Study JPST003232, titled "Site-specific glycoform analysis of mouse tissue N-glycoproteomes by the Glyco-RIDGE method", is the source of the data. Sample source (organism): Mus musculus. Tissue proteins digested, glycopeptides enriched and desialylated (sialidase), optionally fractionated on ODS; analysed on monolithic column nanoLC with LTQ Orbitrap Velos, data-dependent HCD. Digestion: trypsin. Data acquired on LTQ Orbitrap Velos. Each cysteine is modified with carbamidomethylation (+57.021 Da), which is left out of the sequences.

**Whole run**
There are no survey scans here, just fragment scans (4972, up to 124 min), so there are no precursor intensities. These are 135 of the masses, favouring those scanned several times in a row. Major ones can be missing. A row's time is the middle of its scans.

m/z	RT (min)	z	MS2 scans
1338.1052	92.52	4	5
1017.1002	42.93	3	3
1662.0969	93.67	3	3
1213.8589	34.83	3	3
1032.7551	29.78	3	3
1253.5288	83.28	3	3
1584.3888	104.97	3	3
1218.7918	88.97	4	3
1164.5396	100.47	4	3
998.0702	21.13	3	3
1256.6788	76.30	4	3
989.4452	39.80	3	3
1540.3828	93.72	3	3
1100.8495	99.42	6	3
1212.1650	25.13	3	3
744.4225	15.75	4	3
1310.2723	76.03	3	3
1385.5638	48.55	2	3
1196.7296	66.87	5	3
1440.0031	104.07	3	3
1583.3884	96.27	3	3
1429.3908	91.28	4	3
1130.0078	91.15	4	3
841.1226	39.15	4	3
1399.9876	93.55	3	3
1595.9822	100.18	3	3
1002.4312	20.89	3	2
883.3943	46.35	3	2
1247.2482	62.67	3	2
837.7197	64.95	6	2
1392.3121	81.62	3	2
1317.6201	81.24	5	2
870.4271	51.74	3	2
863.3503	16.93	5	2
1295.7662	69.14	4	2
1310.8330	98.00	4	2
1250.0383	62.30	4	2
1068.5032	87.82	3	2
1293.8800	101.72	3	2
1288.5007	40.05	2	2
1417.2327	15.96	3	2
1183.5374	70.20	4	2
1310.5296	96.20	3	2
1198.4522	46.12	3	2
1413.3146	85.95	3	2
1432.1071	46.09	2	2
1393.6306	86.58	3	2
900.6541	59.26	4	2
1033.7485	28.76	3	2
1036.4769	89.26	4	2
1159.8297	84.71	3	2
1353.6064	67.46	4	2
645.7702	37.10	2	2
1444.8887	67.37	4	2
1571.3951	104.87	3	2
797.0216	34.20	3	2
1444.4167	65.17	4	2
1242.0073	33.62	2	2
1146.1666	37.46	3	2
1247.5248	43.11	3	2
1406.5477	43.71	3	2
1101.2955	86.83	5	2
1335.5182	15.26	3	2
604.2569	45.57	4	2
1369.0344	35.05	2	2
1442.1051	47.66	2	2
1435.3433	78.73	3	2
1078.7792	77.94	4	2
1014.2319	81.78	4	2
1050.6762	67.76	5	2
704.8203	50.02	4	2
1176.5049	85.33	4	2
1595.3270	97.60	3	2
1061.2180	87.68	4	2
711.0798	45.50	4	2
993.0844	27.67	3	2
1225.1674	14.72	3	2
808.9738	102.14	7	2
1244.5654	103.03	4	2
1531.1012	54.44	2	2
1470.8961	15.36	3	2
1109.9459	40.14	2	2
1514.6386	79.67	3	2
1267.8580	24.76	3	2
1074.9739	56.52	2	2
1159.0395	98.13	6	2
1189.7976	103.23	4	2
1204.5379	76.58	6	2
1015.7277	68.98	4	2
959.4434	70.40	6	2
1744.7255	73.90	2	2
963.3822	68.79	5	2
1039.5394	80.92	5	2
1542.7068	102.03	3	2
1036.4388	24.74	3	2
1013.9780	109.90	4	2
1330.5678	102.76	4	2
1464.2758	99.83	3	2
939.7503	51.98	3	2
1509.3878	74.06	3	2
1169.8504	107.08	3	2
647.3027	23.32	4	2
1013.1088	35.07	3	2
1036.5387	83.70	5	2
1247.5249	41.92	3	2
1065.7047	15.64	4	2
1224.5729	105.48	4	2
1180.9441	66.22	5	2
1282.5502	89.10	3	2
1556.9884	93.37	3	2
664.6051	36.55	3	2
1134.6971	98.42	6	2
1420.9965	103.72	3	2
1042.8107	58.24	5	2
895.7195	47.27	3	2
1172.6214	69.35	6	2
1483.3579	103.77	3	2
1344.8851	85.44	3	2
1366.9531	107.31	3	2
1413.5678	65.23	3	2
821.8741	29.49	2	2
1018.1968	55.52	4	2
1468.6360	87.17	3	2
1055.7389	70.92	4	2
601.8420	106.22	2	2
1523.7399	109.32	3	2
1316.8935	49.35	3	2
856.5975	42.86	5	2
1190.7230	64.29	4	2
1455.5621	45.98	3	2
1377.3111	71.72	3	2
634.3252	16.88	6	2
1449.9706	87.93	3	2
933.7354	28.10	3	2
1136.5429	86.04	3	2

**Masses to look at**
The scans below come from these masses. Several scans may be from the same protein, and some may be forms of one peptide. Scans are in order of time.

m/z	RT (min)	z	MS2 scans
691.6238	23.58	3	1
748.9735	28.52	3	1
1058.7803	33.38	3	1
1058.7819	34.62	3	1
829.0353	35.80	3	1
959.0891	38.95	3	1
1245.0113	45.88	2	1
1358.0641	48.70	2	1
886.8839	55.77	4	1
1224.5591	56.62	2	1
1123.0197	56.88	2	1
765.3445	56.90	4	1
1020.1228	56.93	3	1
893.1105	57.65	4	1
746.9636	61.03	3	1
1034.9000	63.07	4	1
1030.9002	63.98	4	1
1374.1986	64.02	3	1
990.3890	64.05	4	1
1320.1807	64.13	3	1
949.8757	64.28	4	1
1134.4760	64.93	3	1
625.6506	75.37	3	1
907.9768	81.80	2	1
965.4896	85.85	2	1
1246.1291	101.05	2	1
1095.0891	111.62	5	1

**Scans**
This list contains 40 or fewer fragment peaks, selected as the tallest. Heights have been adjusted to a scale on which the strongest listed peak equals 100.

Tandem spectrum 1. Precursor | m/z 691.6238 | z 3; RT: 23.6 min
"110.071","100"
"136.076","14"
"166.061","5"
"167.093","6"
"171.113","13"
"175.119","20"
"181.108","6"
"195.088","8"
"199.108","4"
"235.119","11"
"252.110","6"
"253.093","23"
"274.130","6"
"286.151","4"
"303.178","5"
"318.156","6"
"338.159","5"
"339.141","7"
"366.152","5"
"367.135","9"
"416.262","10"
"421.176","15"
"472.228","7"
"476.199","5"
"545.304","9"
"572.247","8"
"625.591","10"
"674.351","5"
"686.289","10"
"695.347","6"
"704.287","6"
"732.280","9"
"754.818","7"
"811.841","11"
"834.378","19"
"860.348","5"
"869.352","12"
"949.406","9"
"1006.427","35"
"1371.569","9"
Peak assignments: 110.07 = H immonium; 1006.43 = y8; 253.09 = HD internal; 175.12 = y1; 834.38 = y6; 171.11 = a2; 869.35 = y17(2+); 811.84 = y16(2+); 235.12 = PH internal; 416.26 = y3; 625.59 = y18(3+); 686.29 = y13(2+); 1371.57 = y13; 367.14 = HDGG internal; 545.30 = y4; 949.41 = y7; 195.09 = GH internal; 572.25 = y9(2+); 754.82 = y14(2+); 318.16 = b3-H2O; 167.09 = GH-CO internal; 252.11 = GGH internal; 674.35 = y5; 860.35 = y17-H2O(2+); 303.18 = y2; 199.11 = b2; 286.15 = y2-NH3
Assignment: TPHDGGHGGGGHGDCEELQR (near certain)

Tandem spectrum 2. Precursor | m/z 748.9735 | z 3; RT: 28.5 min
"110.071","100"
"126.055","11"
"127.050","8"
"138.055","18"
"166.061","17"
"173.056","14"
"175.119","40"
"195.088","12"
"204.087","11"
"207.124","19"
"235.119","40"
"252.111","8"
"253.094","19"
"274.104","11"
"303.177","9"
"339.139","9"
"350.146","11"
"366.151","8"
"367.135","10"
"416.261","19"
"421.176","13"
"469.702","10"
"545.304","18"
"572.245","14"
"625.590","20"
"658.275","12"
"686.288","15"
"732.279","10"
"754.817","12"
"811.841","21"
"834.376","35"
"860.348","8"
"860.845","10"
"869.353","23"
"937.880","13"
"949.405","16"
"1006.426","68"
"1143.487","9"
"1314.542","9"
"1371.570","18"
Against scan 1, the neutral mass is about 172.05 Da heavier. Shared peaks include that scan's y7, y8, y9(2+), y13, y13(2+), y14(2+), y16(2+) and y17(2+).
Peak assignments: 110.07 = H immonium; 1006.43 = y8; 175.12 = y1; 235.12 = PH internal; 834.38 = y6; 869.35 = y17(2+); 811.84 = y16(2+); 207.12 = PH-CO internal; 416.26 = y3; 253.09 = HD internal; 1371.57 = y13; 545.30 = y4; 949.41 = y7; 686.29 = y13(2+); 572.25 = y9(2+); 173.06 = b2; 937.88 = y18(2+); 195.09 = GH internal; 754.82 = y14(2+); 274.10 = b3; 350.15 = PHD internal; 367.14 = HDGG internal; 860.85 = y17-NH3(2+); 1314.54 = y12; 1143.49 = y9; 303.18 = y2; 252.11 = GGH internal; 860.35 = y17-H2O(2+)
Assignment: GDTPHDGGHGGGGHGDCEELQR (near certain)

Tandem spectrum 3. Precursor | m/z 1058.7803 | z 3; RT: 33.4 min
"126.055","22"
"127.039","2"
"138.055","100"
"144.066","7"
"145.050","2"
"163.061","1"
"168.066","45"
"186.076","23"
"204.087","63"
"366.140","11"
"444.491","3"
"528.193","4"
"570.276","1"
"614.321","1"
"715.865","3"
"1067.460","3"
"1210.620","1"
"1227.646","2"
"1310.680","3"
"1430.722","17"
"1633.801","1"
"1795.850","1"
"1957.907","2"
Peak assignments: no ion series assigned
Assignment: unknown

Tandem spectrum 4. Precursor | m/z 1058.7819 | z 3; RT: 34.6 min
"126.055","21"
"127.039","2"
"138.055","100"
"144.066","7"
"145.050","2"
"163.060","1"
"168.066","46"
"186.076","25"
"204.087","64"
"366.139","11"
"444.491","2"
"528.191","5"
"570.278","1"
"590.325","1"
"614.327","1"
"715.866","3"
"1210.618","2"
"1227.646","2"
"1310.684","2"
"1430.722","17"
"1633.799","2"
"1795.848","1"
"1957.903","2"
Peak assignments: no ion series assigned
Assignment: none found

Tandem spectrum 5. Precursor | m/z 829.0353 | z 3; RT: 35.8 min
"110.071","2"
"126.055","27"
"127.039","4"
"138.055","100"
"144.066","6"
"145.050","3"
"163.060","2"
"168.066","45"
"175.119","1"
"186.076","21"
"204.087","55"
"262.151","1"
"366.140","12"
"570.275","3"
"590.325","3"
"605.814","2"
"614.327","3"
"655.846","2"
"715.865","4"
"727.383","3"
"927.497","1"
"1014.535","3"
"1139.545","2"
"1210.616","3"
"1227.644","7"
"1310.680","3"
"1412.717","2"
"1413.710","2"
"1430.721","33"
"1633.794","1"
Peak assignments: 138.06 = HexNAc fragment; 204.09 = HexNAc; 168.07 = HexNAc-2H2O; 1430.72 = Y1; 186.08 = HexNAc-H2O; 366.14 = HexHexNAc; 1227.64 = Y0; 144.07 = HexNAc fragment; 715.87 = Y1(2+); 727.38 = y6; 590.33 = y5; 614.33 = Y0(2+); 1014.54 = y9; 110.07 = H immonium; 175.12 = y1; 1633.79 = Y2; 262.15 = y2; 927.50 = y8
Assignment: VN[Glycan:HexNAc3Hex4]SSLHSQISR (very likely)

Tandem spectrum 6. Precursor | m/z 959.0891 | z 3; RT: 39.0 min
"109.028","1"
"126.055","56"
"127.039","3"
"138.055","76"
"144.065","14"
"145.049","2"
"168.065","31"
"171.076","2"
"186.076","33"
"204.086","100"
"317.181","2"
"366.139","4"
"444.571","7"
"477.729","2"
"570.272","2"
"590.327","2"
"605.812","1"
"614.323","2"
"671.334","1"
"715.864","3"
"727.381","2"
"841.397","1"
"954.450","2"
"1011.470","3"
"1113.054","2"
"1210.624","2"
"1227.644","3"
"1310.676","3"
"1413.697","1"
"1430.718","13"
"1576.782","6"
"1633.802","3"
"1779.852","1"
Peak assignments: 204.09 = HexNAc; 138.06 = HexNAc fragment; 186.08 = HexNAc-H2O; 168.07 = HexNAc-2H2O; 144.07 = HexNAc fragment; 1430.72 = Y1; 1576.78 = Y1+Fuc; 366.14 = HexHexNAc; 1227.64 = Y0; 715.86 = Y1(2+); 1633.80 = Y2; 614.32 = Y0(2+); 727.38 = y6; 590.33 = y5; 1779.85 = Y2+Fuc
Assignment: VN[Glycan:HexNAc5Hex3Fuc1]SSLHSQISR (very likely)

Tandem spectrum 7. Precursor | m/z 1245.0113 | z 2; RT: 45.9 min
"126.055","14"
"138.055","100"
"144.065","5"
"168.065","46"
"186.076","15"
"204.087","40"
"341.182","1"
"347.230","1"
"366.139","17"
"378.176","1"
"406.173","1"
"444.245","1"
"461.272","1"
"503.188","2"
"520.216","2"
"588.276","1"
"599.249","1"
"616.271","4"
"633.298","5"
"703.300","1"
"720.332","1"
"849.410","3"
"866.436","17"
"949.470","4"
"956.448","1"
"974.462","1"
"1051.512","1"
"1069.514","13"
Peak assignments: 138.06 = HexNAc fragment; 168.07 = HexNAc-2H2O; 204.09 = HexNAc; 366.14 = HexHexNAc; 866.44 = Y0; 186.08 = HexNAc-H2O; 1069.51 = Y1; 144.07 = HexNAc fragment; 633.30 = b6; 616.27 = b6-NH3; 503.19 = b5-NH3; 520.22 = b5; 703.30 = b7-NH3; 406.17 = b4; 461.27 = y4; 444.25 = y4-NH3; 378.18 = a4; 720.33 = b7; 347.23 = y3
Assignment: GSNFN[Glycan:HexNAc4Hex5]ISK (very likely)

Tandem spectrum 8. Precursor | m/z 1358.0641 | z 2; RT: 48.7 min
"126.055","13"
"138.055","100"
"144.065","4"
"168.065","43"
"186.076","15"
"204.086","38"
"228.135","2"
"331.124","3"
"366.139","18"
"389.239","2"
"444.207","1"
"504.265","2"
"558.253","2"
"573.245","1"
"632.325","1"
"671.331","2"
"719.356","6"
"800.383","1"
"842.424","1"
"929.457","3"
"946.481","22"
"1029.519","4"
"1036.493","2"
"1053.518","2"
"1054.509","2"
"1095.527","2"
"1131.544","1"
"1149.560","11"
Peak assignments: 138.06 = HexNAc fragment; 168.07 = HexNAc-2H2O; 204.09 = HexNAc; 946.48 = Y0; 366.14 = HexHexNAc; 186.08 = HexNAc-H2O; 1149.56 = Y1; 719.36 = y6; 144.07 = HexNAc fragment; 331.12 = SQD internal; 504.27 = y4; 558.25 = b5; 228.14 = b2; 389.24 = y3; 671.33 = b6; 444.21 = ISQD internal; 800.38 = b7; 632.33 = y5
Assignment: NISQDLEK plus an N-glycan near 1769 Da; its composition is open (very likely)

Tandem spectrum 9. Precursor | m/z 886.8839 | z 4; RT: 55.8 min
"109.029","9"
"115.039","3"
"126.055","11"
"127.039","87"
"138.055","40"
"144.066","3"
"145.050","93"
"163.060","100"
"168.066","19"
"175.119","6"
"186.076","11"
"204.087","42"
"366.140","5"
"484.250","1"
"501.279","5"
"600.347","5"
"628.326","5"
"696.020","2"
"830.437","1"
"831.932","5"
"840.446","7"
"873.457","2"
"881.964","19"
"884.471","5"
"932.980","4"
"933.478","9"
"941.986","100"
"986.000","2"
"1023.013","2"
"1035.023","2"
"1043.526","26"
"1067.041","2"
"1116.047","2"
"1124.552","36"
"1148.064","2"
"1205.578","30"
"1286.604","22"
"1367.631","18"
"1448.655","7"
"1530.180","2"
Peak assignments: 941.99 = Y1(2+); 204.09 = HexNAc; 138.06 = HexNAc fragment; 1124.55 = Y3(2+); 1205.58 = Y4(2+); 1043.53 = Y2(2+); 1286.60 = Y5(2+); 168.07 = HexNAc-2H2O; 186.08 = HexNAc-H2O; 933.48 = b8-H2O; 840.45 = Y0(2+); 175.12 = y1; 600.35 = y6; 366.14 = HexHexNAc; 501.28 = y5; 628.33 = Y1(3+); 144.07 = HexNAc fragment; 696.02 = Y2(3+); 484.25 = y5-NH3; 830.44 = y8
Assignment: DLTHLN[Glycan:HexNAc2Hex9]RTEVPASAR (very likely)

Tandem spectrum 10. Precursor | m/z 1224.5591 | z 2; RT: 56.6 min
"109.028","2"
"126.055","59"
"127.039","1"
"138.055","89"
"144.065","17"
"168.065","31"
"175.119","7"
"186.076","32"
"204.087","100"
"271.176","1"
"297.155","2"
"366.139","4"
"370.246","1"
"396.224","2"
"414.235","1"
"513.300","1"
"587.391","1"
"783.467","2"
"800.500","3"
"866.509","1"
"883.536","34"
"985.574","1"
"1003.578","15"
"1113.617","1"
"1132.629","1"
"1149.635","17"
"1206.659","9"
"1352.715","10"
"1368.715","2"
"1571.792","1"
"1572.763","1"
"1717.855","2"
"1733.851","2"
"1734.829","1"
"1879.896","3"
Peak assignments: 204.09 = HexNAc; 138.06 = HexNAc fragment; 186.08 = HexNAc-H2O; 168.07 = HexNAc-2H2O; 1149.64 = Y1+Fuc; 144.07 = HexNAc fragment; 1003.58 = Y1; 1352.72 = Y2+Fuc; 1206.66 = Y2; 175.12 = y1; 366.14 = HexHexNAc; 800.50 = Y0; 1368.72 = Y3; 396.22 = b4-H2O; 297.16 = b3-H2O; 271.18 = y2-NH3; 414.24 = b4; 370.25 = y3-NH3; 587.39 = y5; 513.30 = b5
Assignment: N[Glycan:HexNAc5Hex3Fuc1]VTVVLR (very likely)

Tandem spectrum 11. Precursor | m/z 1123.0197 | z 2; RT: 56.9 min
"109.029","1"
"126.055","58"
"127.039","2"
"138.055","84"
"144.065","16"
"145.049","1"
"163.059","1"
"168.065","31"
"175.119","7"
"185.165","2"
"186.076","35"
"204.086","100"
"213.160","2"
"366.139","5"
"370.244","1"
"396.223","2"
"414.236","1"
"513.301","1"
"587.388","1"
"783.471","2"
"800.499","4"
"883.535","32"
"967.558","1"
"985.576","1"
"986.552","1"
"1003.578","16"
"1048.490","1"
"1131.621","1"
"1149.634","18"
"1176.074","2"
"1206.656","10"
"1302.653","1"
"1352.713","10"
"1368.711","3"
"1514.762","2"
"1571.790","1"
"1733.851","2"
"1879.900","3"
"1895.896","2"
Peak assignments: 204.09 = HexNAc; 138.06 = HexNAc fragment; 186.08 = HexNAc-H2O; 168.07 = HexNAc-2H2O; 1149.63 = Y1+Fuc; 1003.58 = Y1; 144.07 = HexNAc fragment; 1352.71 = Y2+Fuc; 1206.66 = Y2; 175.12 = y1; 366.14 = HexHexNAc; 800.50 = Y0; 1368.71 = Y3; 185.17 = VL-CO internal; 396.22 = b4-H2O; 213.16 = VL internal; 513.30 = b5; 414.24 = b4; 370.24 = y3-NH3; 587.39 = y5
Assignment: N[Glycan:HexNAc4Hex3Fuc1]VTVVLR (very likely)

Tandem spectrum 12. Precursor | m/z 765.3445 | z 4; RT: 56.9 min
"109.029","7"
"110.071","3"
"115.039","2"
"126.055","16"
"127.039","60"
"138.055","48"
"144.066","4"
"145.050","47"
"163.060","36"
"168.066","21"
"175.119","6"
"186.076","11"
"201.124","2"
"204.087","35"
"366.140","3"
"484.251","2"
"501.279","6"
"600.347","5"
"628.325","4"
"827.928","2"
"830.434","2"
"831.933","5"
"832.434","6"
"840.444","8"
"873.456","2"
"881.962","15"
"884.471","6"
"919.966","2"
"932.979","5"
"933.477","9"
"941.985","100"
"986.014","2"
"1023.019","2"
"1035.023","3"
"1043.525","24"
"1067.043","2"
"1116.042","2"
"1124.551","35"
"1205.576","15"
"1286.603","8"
Peak assignments: 941.99 = Y1(2+); 138.06 = HexNAc fragment; 204.09 = HexNAc; 1124.55 = Y3(2+); 1043.53 = Y2(2+); 168.07 = HexNAc-2H2O; 1205.58 = Y4(2+); 186.08 = HexNAc-H2O; 933.48 = b8-H2O; 1286.60 = Y5(2+); 840.44 = Y0(2+); 175.12 = y1; 832.43 = b7-H2O; 501.28 = y5; 600.35 = y6; 628.33 = Y1(3+); 144.07 = HexNAc fragment; 366.14 = HexHexNAc; 110.07 = H immonium; 201.12 = a2; 484.25 = y5-NH3; 830.43 = y8
Assignment: DLTHLN[Glycan:HexNAc2Hex6]RTEVPASAR (very likely)

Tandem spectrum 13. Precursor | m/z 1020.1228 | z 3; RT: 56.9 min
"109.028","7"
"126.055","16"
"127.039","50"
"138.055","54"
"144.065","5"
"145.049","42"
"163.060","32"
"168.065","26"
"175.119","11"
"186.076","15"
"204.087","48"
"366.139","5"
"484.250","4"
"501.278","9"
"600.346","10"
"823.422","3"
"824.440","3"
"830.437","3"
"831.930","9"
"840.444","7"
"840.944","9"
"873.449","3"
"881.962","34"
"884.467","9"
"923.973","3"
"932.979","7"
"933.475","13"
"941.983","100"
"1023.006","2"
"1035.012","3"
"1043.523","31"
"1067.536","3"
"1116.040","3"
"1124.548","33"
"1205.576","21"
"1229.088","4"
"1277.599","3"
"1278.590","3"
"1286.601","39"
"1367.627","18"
Peak assignments: 941.98 = Y1(2+); 138.06 = HexNAc fragment; 204.09 = HexNAc; 1286.60 = Y5(2+); 1124.55 = Y3(2+); 1043.52 = Y2(2+); 168.07 = HexNAc-2H2O; 1205.58 = Y4(2+); 186.08 = HexNAc-H2O; 933.48 = b8-H2O; 175.12 = y1; 600.35 = y6; 501.28 = y5; 840.94 = Y0(2+) 13C; 840.44 = Y0(2+); 144.07 = HexNAc fragment; 366.14 = HexHexNAc; 484.25 = y5-NH3; 830.44 = y8
Assignment: DLTHLN[Glycan:HexNAc2Hex6]RTEVPASAR (very likely)

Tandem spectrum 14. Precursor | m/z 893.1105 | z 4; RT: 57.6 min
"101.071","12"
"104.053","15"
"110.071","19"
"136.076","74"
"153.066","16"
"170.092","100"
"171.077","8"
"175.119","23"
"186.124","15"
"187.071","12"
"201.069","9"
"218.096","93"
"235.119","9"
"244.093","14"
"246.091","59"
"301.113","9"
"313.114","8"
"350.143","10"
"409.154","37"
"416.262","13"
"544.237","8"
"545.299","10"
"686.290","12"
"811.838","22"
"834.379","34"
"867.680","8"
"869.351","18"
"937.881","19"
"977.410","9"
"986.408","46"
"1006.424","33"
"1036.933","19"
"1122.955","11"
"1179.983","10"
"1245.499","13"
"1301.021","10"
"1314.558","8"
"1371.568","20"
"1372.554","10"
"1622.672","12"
Compared with scan 2, the neutral mass is about 1324.51 Da heavier. Recurring here: that scan's y6, y8, y12, y13, y13(2+), y16(2+), y17(2+) and y18(2+).
Peak assignments: 218.10 = a2; 136.08 = Y immonium; 246.09 = b2; 986.41 = y19(2+); 409.15 = b3; 834.38 = y6; 1006.42 = y8; 175.12 = y1; 811.84 = y16(2+); 1371.57 = y13; 1036.93 = y20(2+); 937.88 = y18(2+); 110.07 = H immonium; 869.35 = y17(2+); 104.05 = M immonium; 244.09 = EN internal; 1245.50 = y24(2+); 416.26 = y3; 187.07 = GE internal; 101.07 = Q immonium; 686.29 = y13(2+); 1622.67 = y16; 1122.96 = y22(2+); 545.30 = y4; 1179.98 = y23(2+); 1301.02 = y25-NH3(2+); 301.11 = GEN internal; 977.41 = y19-H2O(2+); 235.12 = PH internal; 1314.56 = y12
Assignment: NMYSGGENVQMNGDTPHDGGHGGGGHGDCEELQR (near certain)

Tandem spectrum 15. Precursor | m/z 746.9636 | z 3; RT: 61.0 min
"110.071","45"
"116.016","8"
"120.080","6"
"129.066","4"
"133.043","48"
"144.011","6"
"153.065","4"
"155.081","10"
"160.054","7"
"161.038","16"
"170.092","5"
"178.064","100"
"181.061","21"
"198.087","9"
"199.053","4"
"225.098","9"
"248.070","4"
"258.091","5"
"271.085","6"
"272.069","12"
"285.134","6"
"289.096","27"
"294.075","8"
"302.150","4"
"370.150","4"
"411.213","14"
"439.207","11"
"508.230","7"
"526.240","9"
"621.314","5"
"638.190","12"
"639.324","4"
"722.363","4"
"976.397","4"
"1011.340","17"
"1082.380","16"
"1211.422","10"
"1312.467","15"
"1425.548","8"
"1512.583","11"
Peak assignments: 133.04 = a1; 110.07 = H immonium; 289.10 = b2; 1011.34 = y8; 1082.38 = y9; 1312.47 = y11; 272.07 = b2-NH3; 638.19 = y5; 439.21 = PGFH internal; 1512.58 = y13; 1211.42 = y10; 155.08 = PG internal; 526.24 = PGFHS internal; 225.10 = HS internal; 1425.55 = y12; 294.08 = y2; 271.09 = b2-H2O; 120.08 = F immonium; 285.13 = FH internal; 258.09 = PC internal; 639.32 = PGFHSL internal; 129.07 = AG internal; 302.15 = PGF internal; 248.07 = CS internal
Assignment: CQPGFHSLTEAGCRPCSCD (near certain)

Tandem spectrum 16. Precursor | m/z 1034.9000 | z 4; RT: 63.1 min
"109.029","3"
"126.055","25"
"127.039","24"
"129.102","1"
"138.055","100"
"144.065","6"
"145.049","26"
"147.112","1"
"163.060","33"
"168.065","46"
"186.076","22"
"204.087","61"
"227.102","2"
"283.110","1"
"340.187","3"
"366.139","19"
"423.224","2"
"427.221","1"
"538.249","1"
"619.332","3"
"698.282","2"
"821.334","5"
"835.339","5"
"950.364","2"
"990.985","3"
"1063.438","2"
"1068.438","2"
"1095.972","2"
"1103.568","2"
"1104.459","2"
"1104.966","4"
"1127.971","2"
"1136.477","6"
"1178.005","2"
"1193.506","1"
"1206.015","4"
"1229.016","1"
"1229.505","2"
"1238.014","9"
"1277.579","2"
Peak assignments: 138.06 = HexNAc fragment; 204.09 = HexNAc; 168.07 = HexNAc-2H2O; 186.08 = HexNAc-H2O; 366.14 = HexHexNAc; 1238.01 = Y1(2+); 144.07 = HexNAc fragment; 1136.48 = Y0(2+); 835.34 = y6; 423.22 = y3; 950.36 = y7; 1063.44 = y8; 1277.58 = y10; 698.28 = y5; 283.11 = a2; 129.10 = y1-H2O; 538.25 = y4; 147.11 = y1
Assignment: M[Oxidation]YN[Glycan:HexNAc2Hex9]CTATHTLLDHCDFEK (very likely)

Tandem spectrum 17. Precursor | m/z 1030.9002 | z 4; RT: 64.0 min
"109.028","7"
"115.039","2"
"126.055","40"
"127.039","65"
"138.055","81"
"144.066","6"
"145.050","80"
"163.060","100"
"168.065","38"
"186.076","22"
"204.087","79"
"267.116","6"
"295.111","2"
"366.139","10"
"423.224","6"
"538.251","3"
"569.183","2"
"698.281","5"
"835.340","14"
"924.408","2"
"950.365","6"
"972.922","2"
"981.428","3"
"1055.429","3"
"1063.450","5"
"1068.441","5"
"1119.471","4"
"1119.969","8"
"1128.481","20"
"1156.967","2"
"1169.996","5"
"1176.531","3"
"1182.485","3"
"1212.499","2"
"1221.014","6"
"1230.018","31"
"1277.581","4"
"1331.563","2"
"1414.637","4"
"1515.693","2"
Peak assignments: 138.06 = HexNAc fragment; 204.09 = HexNAc; 168.07 = HexNAc-2H2O; 1230.02 = Y1(2+); 186.08 = HexNAc-H2O; 1128.48 = Y0(2+); 835.34 = y6; 366.14 = HexHexNAc; 423.22 = y3; 144.07 = HexNAc fragment; 267.12 = a2; 950.37 = y7; 698.28 = y5; 1063.45 = y8; 1277.58 = y10; 1414.64 = y11; 538.25 = y4; 1176.53 = y9; 981.43 = y16(2+); 1055.43 = b17(2+); 1515.69 = y12; 295.11 = b2; 1331.56 = Y2(2+); 924.41 = y15(2+); 972.92 = y16-NH3(2+); 569.18 = b4
Assignment: MYN[Glycan:HexNAc2Hex9]CTATHTLLDHCDFEK (very likely)

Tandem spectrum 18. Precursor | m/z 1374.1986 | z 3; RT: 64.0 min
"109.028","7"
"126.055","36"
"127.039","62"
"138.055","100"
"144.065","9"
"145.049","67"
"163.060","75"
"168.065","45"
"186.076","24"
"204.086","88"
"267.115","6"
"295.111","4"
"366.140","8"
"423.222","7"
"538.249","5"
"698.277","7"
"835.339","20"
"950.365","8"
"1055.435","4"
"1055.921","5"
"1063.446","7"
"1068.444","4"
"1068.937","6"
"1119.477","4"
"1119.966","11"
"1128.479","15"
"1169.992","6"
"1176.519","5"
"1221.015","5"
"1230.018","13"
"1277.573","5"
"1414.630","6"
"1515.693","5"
Peak assignments: 138.06 = HexNAc fragment; 204.09 = HexNAc; 168.07 = HexNAc-2H2O; 186.08 = HexNAc-H2O; 835.34 = y6; 1128.48 = Y0(2+); 1230.02 = Y1(2+); 144.07 = HexNAc fragment; 366.14 = HexHexNAc; 950.37 = y7; 698.28 = y5; 423.22 = y3; 1063.45 = y8; 267.12 = a2; 1414.63 = y11; 1277.57 = y10; 538.25 = y4; 1176.52 = y9; 1515.69 = y12; 295.11 = b2; 1055.44 = b17(2+)
Assignment: MYN[Glycan:HexNAc2Hex9]CTATHTLLDHCDFEK (very likely)

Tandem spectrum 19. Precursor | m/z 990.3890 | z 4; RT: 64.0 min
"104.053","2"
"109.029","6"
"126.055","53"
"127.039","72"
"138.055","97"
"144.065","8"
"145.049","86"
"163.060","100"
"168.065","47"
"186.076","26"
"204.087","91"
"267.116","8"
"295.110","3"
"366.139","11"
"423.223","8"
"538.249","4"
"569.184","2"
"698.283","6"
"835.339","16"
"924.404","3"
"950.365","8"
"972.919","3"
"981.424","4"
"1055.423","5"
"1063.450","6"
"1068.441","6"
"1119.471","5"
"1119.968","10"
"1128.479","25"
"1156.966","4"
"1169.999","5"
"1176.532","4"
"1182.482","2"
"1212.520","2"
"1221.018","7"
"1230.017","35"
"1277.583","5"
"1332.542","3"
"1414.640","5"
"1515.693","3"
Peak assignments: 138.06 = HexNAc fragment; 204.09 = HexNAc; 168.07 = HexNAc-2H2O; 1230.02 = Y1(2+); 186.08 = HexNAc-H2O; 1128.48 = Y0(2+); 835.34 = y6; 366.14 = HexHexNAc; 267.12 = a2; 144.07 = HexNAc fragment; 423.22 = y3; 950.37 = y7; 1063.45 = y8; 698.28 = y5; 1277.58 = y10; 1055.42 = b17(2+); 1414.64 = y11; 981.42 = y16(2+); 1176.53 = y9; 538.25 = y4; 924.40 = y15(2+); 1515.69 = y12; 972.92 = y16-NH3(2+); 295.11 = b2; 569.18 = b4; 104.05 = M immonium
Assignment: MYN[Glycan:HexNAc2Hex8]CTATHTLLDHCDFEK (very likely)

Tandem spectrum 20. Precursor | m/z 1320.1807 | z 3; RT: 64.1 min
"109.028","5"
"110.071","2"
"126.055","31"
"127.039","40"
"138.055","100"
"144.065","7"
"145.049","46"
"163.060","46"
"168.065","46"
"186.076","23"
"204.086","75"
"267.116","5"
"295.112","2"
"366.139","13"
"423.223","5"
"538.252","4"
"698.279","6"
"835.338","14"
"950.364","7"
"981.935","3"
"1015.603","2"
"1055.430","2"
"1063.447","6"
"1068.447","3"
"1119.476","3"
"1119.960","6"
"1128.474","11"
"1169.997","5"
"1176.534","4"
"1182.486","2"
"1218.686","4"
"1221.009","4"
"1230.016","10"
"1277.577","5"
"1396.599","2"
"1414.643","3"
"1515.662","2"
Peak assignments: 138.06 = HexNAc fragment; 204.09 = HexNAc; 168.07 = HexNAc-2H2O; 186.08 = HexNAc-H2O; 835.34 = y6; 366.14 = HexHexNAc; 1128.47 = Y0(2+); 1230.02 = Y1(2+); 950.36 = y7; 144.07 = HexNAc fragment; 698.28 = y5; 1063.45 = y8; 1277.58 = y10; 267.12 = a2; 423.22 = y3; 1176.53 = y9; 538.25 = y4; 1414.64 = y11; 295.11 = b2; 1055.43 = b17(2+); 110.07 = H immonium
Assignment: MYN[Glycan:HexNAc2Hex8]CTATHTLLDHCDFEK (very likely)

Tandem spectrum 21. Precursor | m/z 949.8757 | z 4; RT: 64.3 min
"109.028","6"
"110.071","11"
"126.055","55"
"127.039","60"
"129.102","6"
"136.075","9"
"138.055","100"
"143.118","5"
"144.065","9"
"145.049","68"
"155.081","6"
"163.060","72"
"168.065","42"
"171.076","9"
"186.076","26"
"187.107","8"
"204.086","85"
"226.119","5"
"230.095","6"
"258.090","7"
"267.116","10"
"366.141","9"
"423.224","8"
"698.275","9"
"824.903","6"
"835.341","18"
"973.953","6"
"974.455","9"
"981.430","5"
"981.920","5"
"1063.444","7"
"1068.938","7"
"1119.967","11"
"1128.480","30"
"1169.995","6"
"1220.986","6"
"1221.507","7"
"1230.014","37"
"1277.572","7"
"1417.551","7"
Peak assignments: 138.06 = HexNAc fragment; 204.09 = HexNAc; 168.07 = HexNAc-2H2O; 1230.01 = Y1(2+); 1128.48 = Y0(2+); 186.08 = HexNAc-H2O; 835.34 = y6; 110.07 = H immonium; 267.12 = a2; 136.08 = Y immonium; 698.28 = y5; 366.14 = HexHexNAc; 144.07 = HexNAc fragment; 423.22 = y3; 1063.44 = y8; 1277.57 = y10; 129.10 = y1-H2O; 981.43 = y16(2+)
Assignment: MYN[Glycan:HexNAc2Hex7]CTATHTLLDHCDFEK (very likely)

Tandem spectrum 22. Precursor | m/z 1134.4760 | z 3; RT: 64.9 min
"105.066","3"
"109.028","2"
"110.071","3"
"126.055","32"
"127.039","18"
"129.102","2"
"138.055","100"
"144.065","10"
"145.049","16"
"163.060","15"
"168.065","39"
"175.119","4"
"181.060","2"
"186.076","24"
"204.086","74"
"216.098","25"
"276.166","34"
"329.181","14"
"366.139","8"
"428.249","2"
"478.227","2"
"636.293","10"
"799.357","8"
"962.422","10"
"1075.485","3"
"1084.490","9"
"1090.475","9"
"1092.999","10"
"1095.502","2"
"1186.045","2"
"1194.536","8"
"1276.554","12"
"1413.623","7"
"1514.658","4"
Peak assignments: 138.06 = HexNAc fragment; 204.09 = HexNAc; 168.07 = HexNAc-2H2O; 276.17 = y2; 216.10 = b2; 186.08 = HexNAc-H2O; 329.18 = b3; 1276.55 = y10; 962.42 = y8; 636.29 = y6; 1093.00 = Y0(2+); 144.07 = HexNAc fragment; 1090.48 = y9; 799.36 = y7; 366.14 = HexHexNAc; 1194.54 = Y1(2+); 1413.62 = y11; 1514.66 = y12; 175.12 = y1; 110.07 = H immonium; 428.25 = b4; 478.23 = y4
Assignment: SQLVN[Glycan:HexNAc2Hex5]ETHWQYYGTSDTR (very likely)

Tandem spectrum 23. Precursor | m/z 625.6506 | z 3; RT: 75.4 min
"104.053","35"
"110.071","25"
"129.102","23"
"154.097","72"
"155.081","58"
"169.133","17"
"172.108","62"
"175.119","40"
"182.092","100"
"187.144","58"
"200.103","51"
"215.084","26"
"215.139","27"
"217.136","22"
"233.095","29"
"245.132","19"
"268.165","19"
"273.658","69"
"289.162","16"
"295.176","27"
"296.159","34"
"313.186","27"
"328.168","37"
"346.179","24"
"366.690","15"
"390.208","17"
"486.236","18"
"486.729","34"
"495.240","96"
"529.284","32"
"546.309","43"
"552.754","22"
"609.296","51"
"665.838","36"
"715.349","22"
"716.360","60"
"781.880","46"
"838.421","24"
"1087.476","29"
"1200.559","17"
Peak assignments: 182.09 = b2-H2O; 495.24 = y8(2+); 273.66 = y4(2+); 172.11 = a2; 716.36 = y12(2+); 187.14 = TI-CO internal; 200.10 = b2; 609.30 = y10(2+); 781.88 = y13(2+); 546.31 = y4; 175.12 = y1; 328.17 = IMT-H2O internal; 665.84 = y11(2+); 104.05 = M immonium; 486.73 = y8-NH3(2+); 296.16 = b3-NH3; 529.28 = y4-NH3; 233.10 = MT internal; 1087.48 = y9-NH3; 295.18 = b3-H2O; 313.19 = b3; 215.14 = TI internal; 215.08 = MT-H2O internal; 346.18 = IMT internal; 838.42 = y14(2+); 217.14 = IM-CO internal; 715.35 = y6-NH3; 552.75 = y9(2+); 245.13 = IM internal; 486.24 = y8-H2O(2+); 1200.56 = y10-NH3; 289.16 = y2; 366.69 = y6(2+)
Assignment: QAIMTILDQEADTRNR (near certain)

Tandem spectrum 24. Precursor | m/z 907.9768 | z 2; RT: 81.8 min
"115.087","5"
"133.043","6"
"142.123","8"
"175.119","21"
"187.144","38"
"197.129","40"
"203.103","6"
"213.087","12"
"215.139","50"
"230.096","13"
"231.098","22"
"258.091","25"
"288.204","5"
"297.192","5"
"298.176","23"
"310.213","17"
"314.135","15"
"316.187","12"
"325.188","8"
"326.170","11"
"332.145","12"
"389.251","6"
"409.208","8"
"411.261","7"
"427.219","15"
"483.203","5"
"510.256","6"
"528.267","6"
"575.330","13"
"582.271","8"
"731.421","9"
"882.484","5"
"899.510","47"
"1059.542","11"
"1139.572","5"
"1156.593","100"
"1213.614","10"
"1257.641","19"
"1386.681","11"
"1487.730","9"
Peak assignments: 1156.59 = y10; 215.14 = b2; 899.51 = y8; 197.13 = b2-H2O; 187.14 = a2; 258.09 = PC internal; 298.18 = TLT-H2O internal; 231.10 = TE internal; 175.12 = y1; 1257.64 = y11; 310.21 = b3-H2O; 314.14 = TET-H2O internal; 230.10 = PC-CO internal; 575.33 = y4; 316.19 = TLT internal; 332.15 = TET internal; 213.09 = TE-H2O internal; 1386.68 = y12; 1059.54 = y9; 731.42 = y6; 1487.73 = y13; 325.19 = PAGV internal; 582.27 = PCPAGV internal; 411.26 = b4-H2O; 133.04 = C(cam) immonium; 203.10 = TE-CO internal; 389.25 = y3; 1139.57 = y10-NH3; 288.20 = y2; 882.48 = y8-NH3; 483.20 = PCPAG internal
Assignment: ITLTETPCPAGVWTIR (near certain)

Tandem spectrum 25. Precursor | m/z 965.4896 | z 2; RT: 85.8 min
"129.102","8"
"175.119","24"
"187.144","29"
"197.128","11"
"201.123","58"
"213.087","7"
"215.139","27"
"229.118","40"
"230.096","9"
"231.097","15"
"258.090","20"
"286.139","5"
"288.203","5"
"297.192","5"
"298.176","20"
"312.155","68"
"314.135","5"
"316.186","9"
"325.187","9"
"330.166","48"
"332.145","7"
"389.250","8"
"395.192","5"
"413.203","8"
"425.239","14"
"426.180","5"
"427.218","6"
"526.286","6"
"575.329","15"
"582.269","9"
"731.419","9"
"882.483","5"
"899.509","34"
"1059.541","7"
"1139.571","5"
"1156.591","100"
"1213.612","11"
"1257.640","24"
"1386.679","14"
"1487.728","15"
Compared with scan 24, this peptide measures about 115.03 Da heavier. Shared peaks include that scan's y4, y6, y8, y9, y10, y11, y12 and y13. Shifted by that mass: scan 24's b2 to 330.17 (b3 here).
Peak assignments: 1156.59 = y10; 312.16 = b3-H2O; 201.12 = a2; 330.17 = b3; 229.12 = b2; 899.51 = y8; 187.14 = IT-CO internal; 215.14 = IT internal; 1257.64 = y11; 175.12 = y1; 258.09 = PC internal; 298.18 = TLT-H2O internal; 1487.73 = y13; 575.33 = y4; 231.10 = TE internal; 1386.68 = y12; 425.24 = b4-H2O; 197.13 = IT-H2O internal; 230.10 = PC-CO internal; 731.42 = y6; 325.19 = PAGV internal; 316.19 = TLT internal; 582.27 = PCPAGV internal; 389.25 = y3; 1059.54 = y9; 332.15 = TET internal; 213.09 = TE-H2O internal; 526.29 = b5-H2O; 1139.57 = y10-NH3; 314.14 = TET-H2O internal; 288.20 = y2; 426.18 = PCPA internal; 882.48 = y8-NH3
Assignment: DITLTETPCPAGVWTIR (near certain)

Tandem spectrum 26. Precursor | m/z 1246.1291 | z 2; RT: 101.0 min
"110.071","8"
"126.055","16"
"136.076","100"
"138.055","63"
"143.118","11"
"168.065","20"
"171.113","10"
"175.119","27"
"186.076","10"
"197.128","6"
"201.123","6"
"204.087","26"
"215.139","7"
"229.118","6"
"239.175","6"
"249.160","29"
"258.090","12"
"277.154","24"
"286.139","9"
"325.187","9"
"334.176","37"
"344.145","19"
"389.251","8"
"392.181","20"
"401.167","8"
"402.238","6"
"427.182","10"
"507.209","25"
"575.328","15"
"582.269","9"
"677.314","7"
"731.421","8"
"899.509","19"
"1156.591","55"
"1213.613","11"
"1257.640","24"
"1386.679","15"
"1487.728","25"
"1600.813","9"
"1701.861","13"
Relative to scan 25, the neutral mass is about 561.28 Da heavier. Shared peaks include scan 25's y3, y4, y6, y8, y10, y11, y12 and y13.
Peak assignments: 136.08 = Y immonium; 1156.59 = y10; 334.18 = b3; 249.16 = IY-CO internal; 175.12 = y1; 507.21 = YLDD internal; 1487.73 = y13; 1257.64 = y11; 277.15 = IY internal; 392.18 = YLD internal; 344.15 = LDD internal; 899.51 = y8; 1386.68 = y12; 575.33 = y4; 1701.86 = y15; 258.09 = PC internal; 143.12 = a2; 171.11 = b2; 325.19 = PAGV internal; 1600.81 = y14; 582.27 = PCPAGV internal; 389.25 = y3; 731.42 = y6; 215.14 = IT internal; 677.31 = b6; 201.12 = LD-CO internal; 197.13 = IT-H2O internal; 229.12 = LD internal
Assignment: GIYLDDITLTETPCPAGVWTIR (near certain)

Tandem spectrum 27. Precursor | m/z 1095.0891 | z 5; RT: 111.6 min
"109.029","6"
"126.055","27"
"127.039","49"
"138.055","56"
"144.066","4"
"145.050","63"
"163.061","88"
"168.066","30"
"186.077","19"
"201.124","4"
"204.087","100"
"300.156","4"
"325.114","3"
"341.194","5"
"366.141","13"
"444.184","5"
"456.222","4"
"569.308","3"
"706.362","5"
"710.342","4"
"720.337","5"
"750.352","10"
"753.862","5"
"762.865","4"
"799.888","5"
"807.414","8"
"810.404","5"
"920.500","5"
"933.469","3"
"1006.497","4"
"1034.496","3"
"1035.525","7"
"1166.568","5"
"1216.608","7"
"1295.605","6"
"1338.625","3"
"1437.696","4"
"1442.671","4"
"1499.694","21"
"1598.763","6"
Peak assignments: no ion series assigned
Assignment: no reliable match

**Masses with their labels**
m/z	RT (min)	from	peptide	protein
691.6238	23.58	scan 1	TPHDGGHGGGGHGDCEELQR	Slc4a4
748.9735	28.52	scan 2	GDTPHDGGHGGGGHGDCEELQR	Slc4a4
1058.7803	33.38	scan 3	unknown	-
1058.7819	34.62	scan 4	unknown	-
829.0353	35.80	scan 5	VN[Glycan:HexNAc3Hex4]SSLHSQISR	Lamc1
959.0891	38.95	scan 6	VN[Glycan:HexNAc5Hex3Fuc1]SSLHSQISR	Lamc1
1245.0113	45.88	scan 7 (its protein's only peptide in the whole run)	GSNFN[Glycan:HexNAc4Hex5]ISK	Klkb1 (rests on one peptide)
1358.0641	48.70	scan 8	NISQDLEK with an N-glycan of about 1769 Da, composition not settled	Lamc1
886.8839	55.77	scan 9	DLTHLN[Glycan:HexNAc2Hex9]RTEVPASAR	Mep1a
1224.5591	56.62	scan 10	N[Glycan:HexNAc5Hex3Fuc1]VTVVLR	Lamp1
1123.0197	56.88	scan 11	N[Glycan:HexNAc4Hex3Fuc1]VTVVLR	Lamp1
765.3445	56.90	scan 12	DLTHLN[Glycan:HexNAc2Hex6]RTEVPASAR	Mep1a
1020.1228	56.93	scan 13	DLTHLN[Glycan:HexNAc2Hex6]RTEVPASAR	Mep1a
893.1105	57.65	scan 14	NMYSGGENVQMNGDTPHDGGHGGGGHGDCEELQR	Slc4a4
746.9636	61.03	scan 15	CQPGFHSLTEAGCRPCSCD	Lamc1
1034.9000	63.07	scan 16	M[Oxidation]YN[Glycan:HexNAc2Hex9]CTATHTLLDHCDFEK	Mep1a
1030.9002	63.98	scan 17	MYN[Glycan:HexNAc2Hex9]CTATHTLLDHCDFEK	Mep1a
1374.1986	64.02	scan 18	MYN[Glycan:HexNAc2Hex9]CTATHTLLDHCDFEK	Mep1a
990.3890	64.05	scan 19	MYN[Glycan:HexNAc2Hex8]CTATHTLLDHCDFEK	Mep1a
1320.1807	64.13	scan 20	MYN[Glycan:HexNAc2Hex8]CTATHTLLDHCDFEK	Mep1a
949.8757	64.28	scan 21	MYN[Glycan:HexNAc2Hex7]CTATHTLLDHCDFEK	Mep1a
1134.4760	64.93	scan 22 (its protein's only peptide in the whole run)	SQLVN[Glycan:HexNAc2Hex5]ETHWQYYGTSDTR	Susd2 (rests on one peptide)
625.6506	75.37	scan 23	QAIMTILDQEADTRNR	Mep1a
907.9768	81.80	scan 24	ITLTETPCPAGVWTIR	Mep1a
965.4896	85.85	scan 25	DITLTETPCPAGVWTIR	Mep1a
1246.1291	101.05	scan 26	GIYLDDITLTETPCPAGVWTIR	Mep1a
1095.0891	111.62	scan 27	unknown	-

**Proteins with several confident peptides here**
- Scans 1, 2 and 14: 3 peptides of Electrogenic sodium bicarbonate cotransporter 1 (Slc4a4, O88343). These scans cover residues 405-438 of its 1079 residues.
- Scans 5, 6, 8 and 15: 3 peptides of Laminin subunit gamma-1 (Lamc1, P02468). These scans cover residues 428-446, 1104-1114 and 1239-1246 of its 1607 residues.
- Scans 9, 12, 13, 16, 17, 18, 19, 20, 21, 23, 24, 25 and 26: 6 peptides of Meprin A subunit alpha (Mep1a, P28825). These scans cover residues 255-272, 417-438, 506-521 and 596-610 of its 747 residues.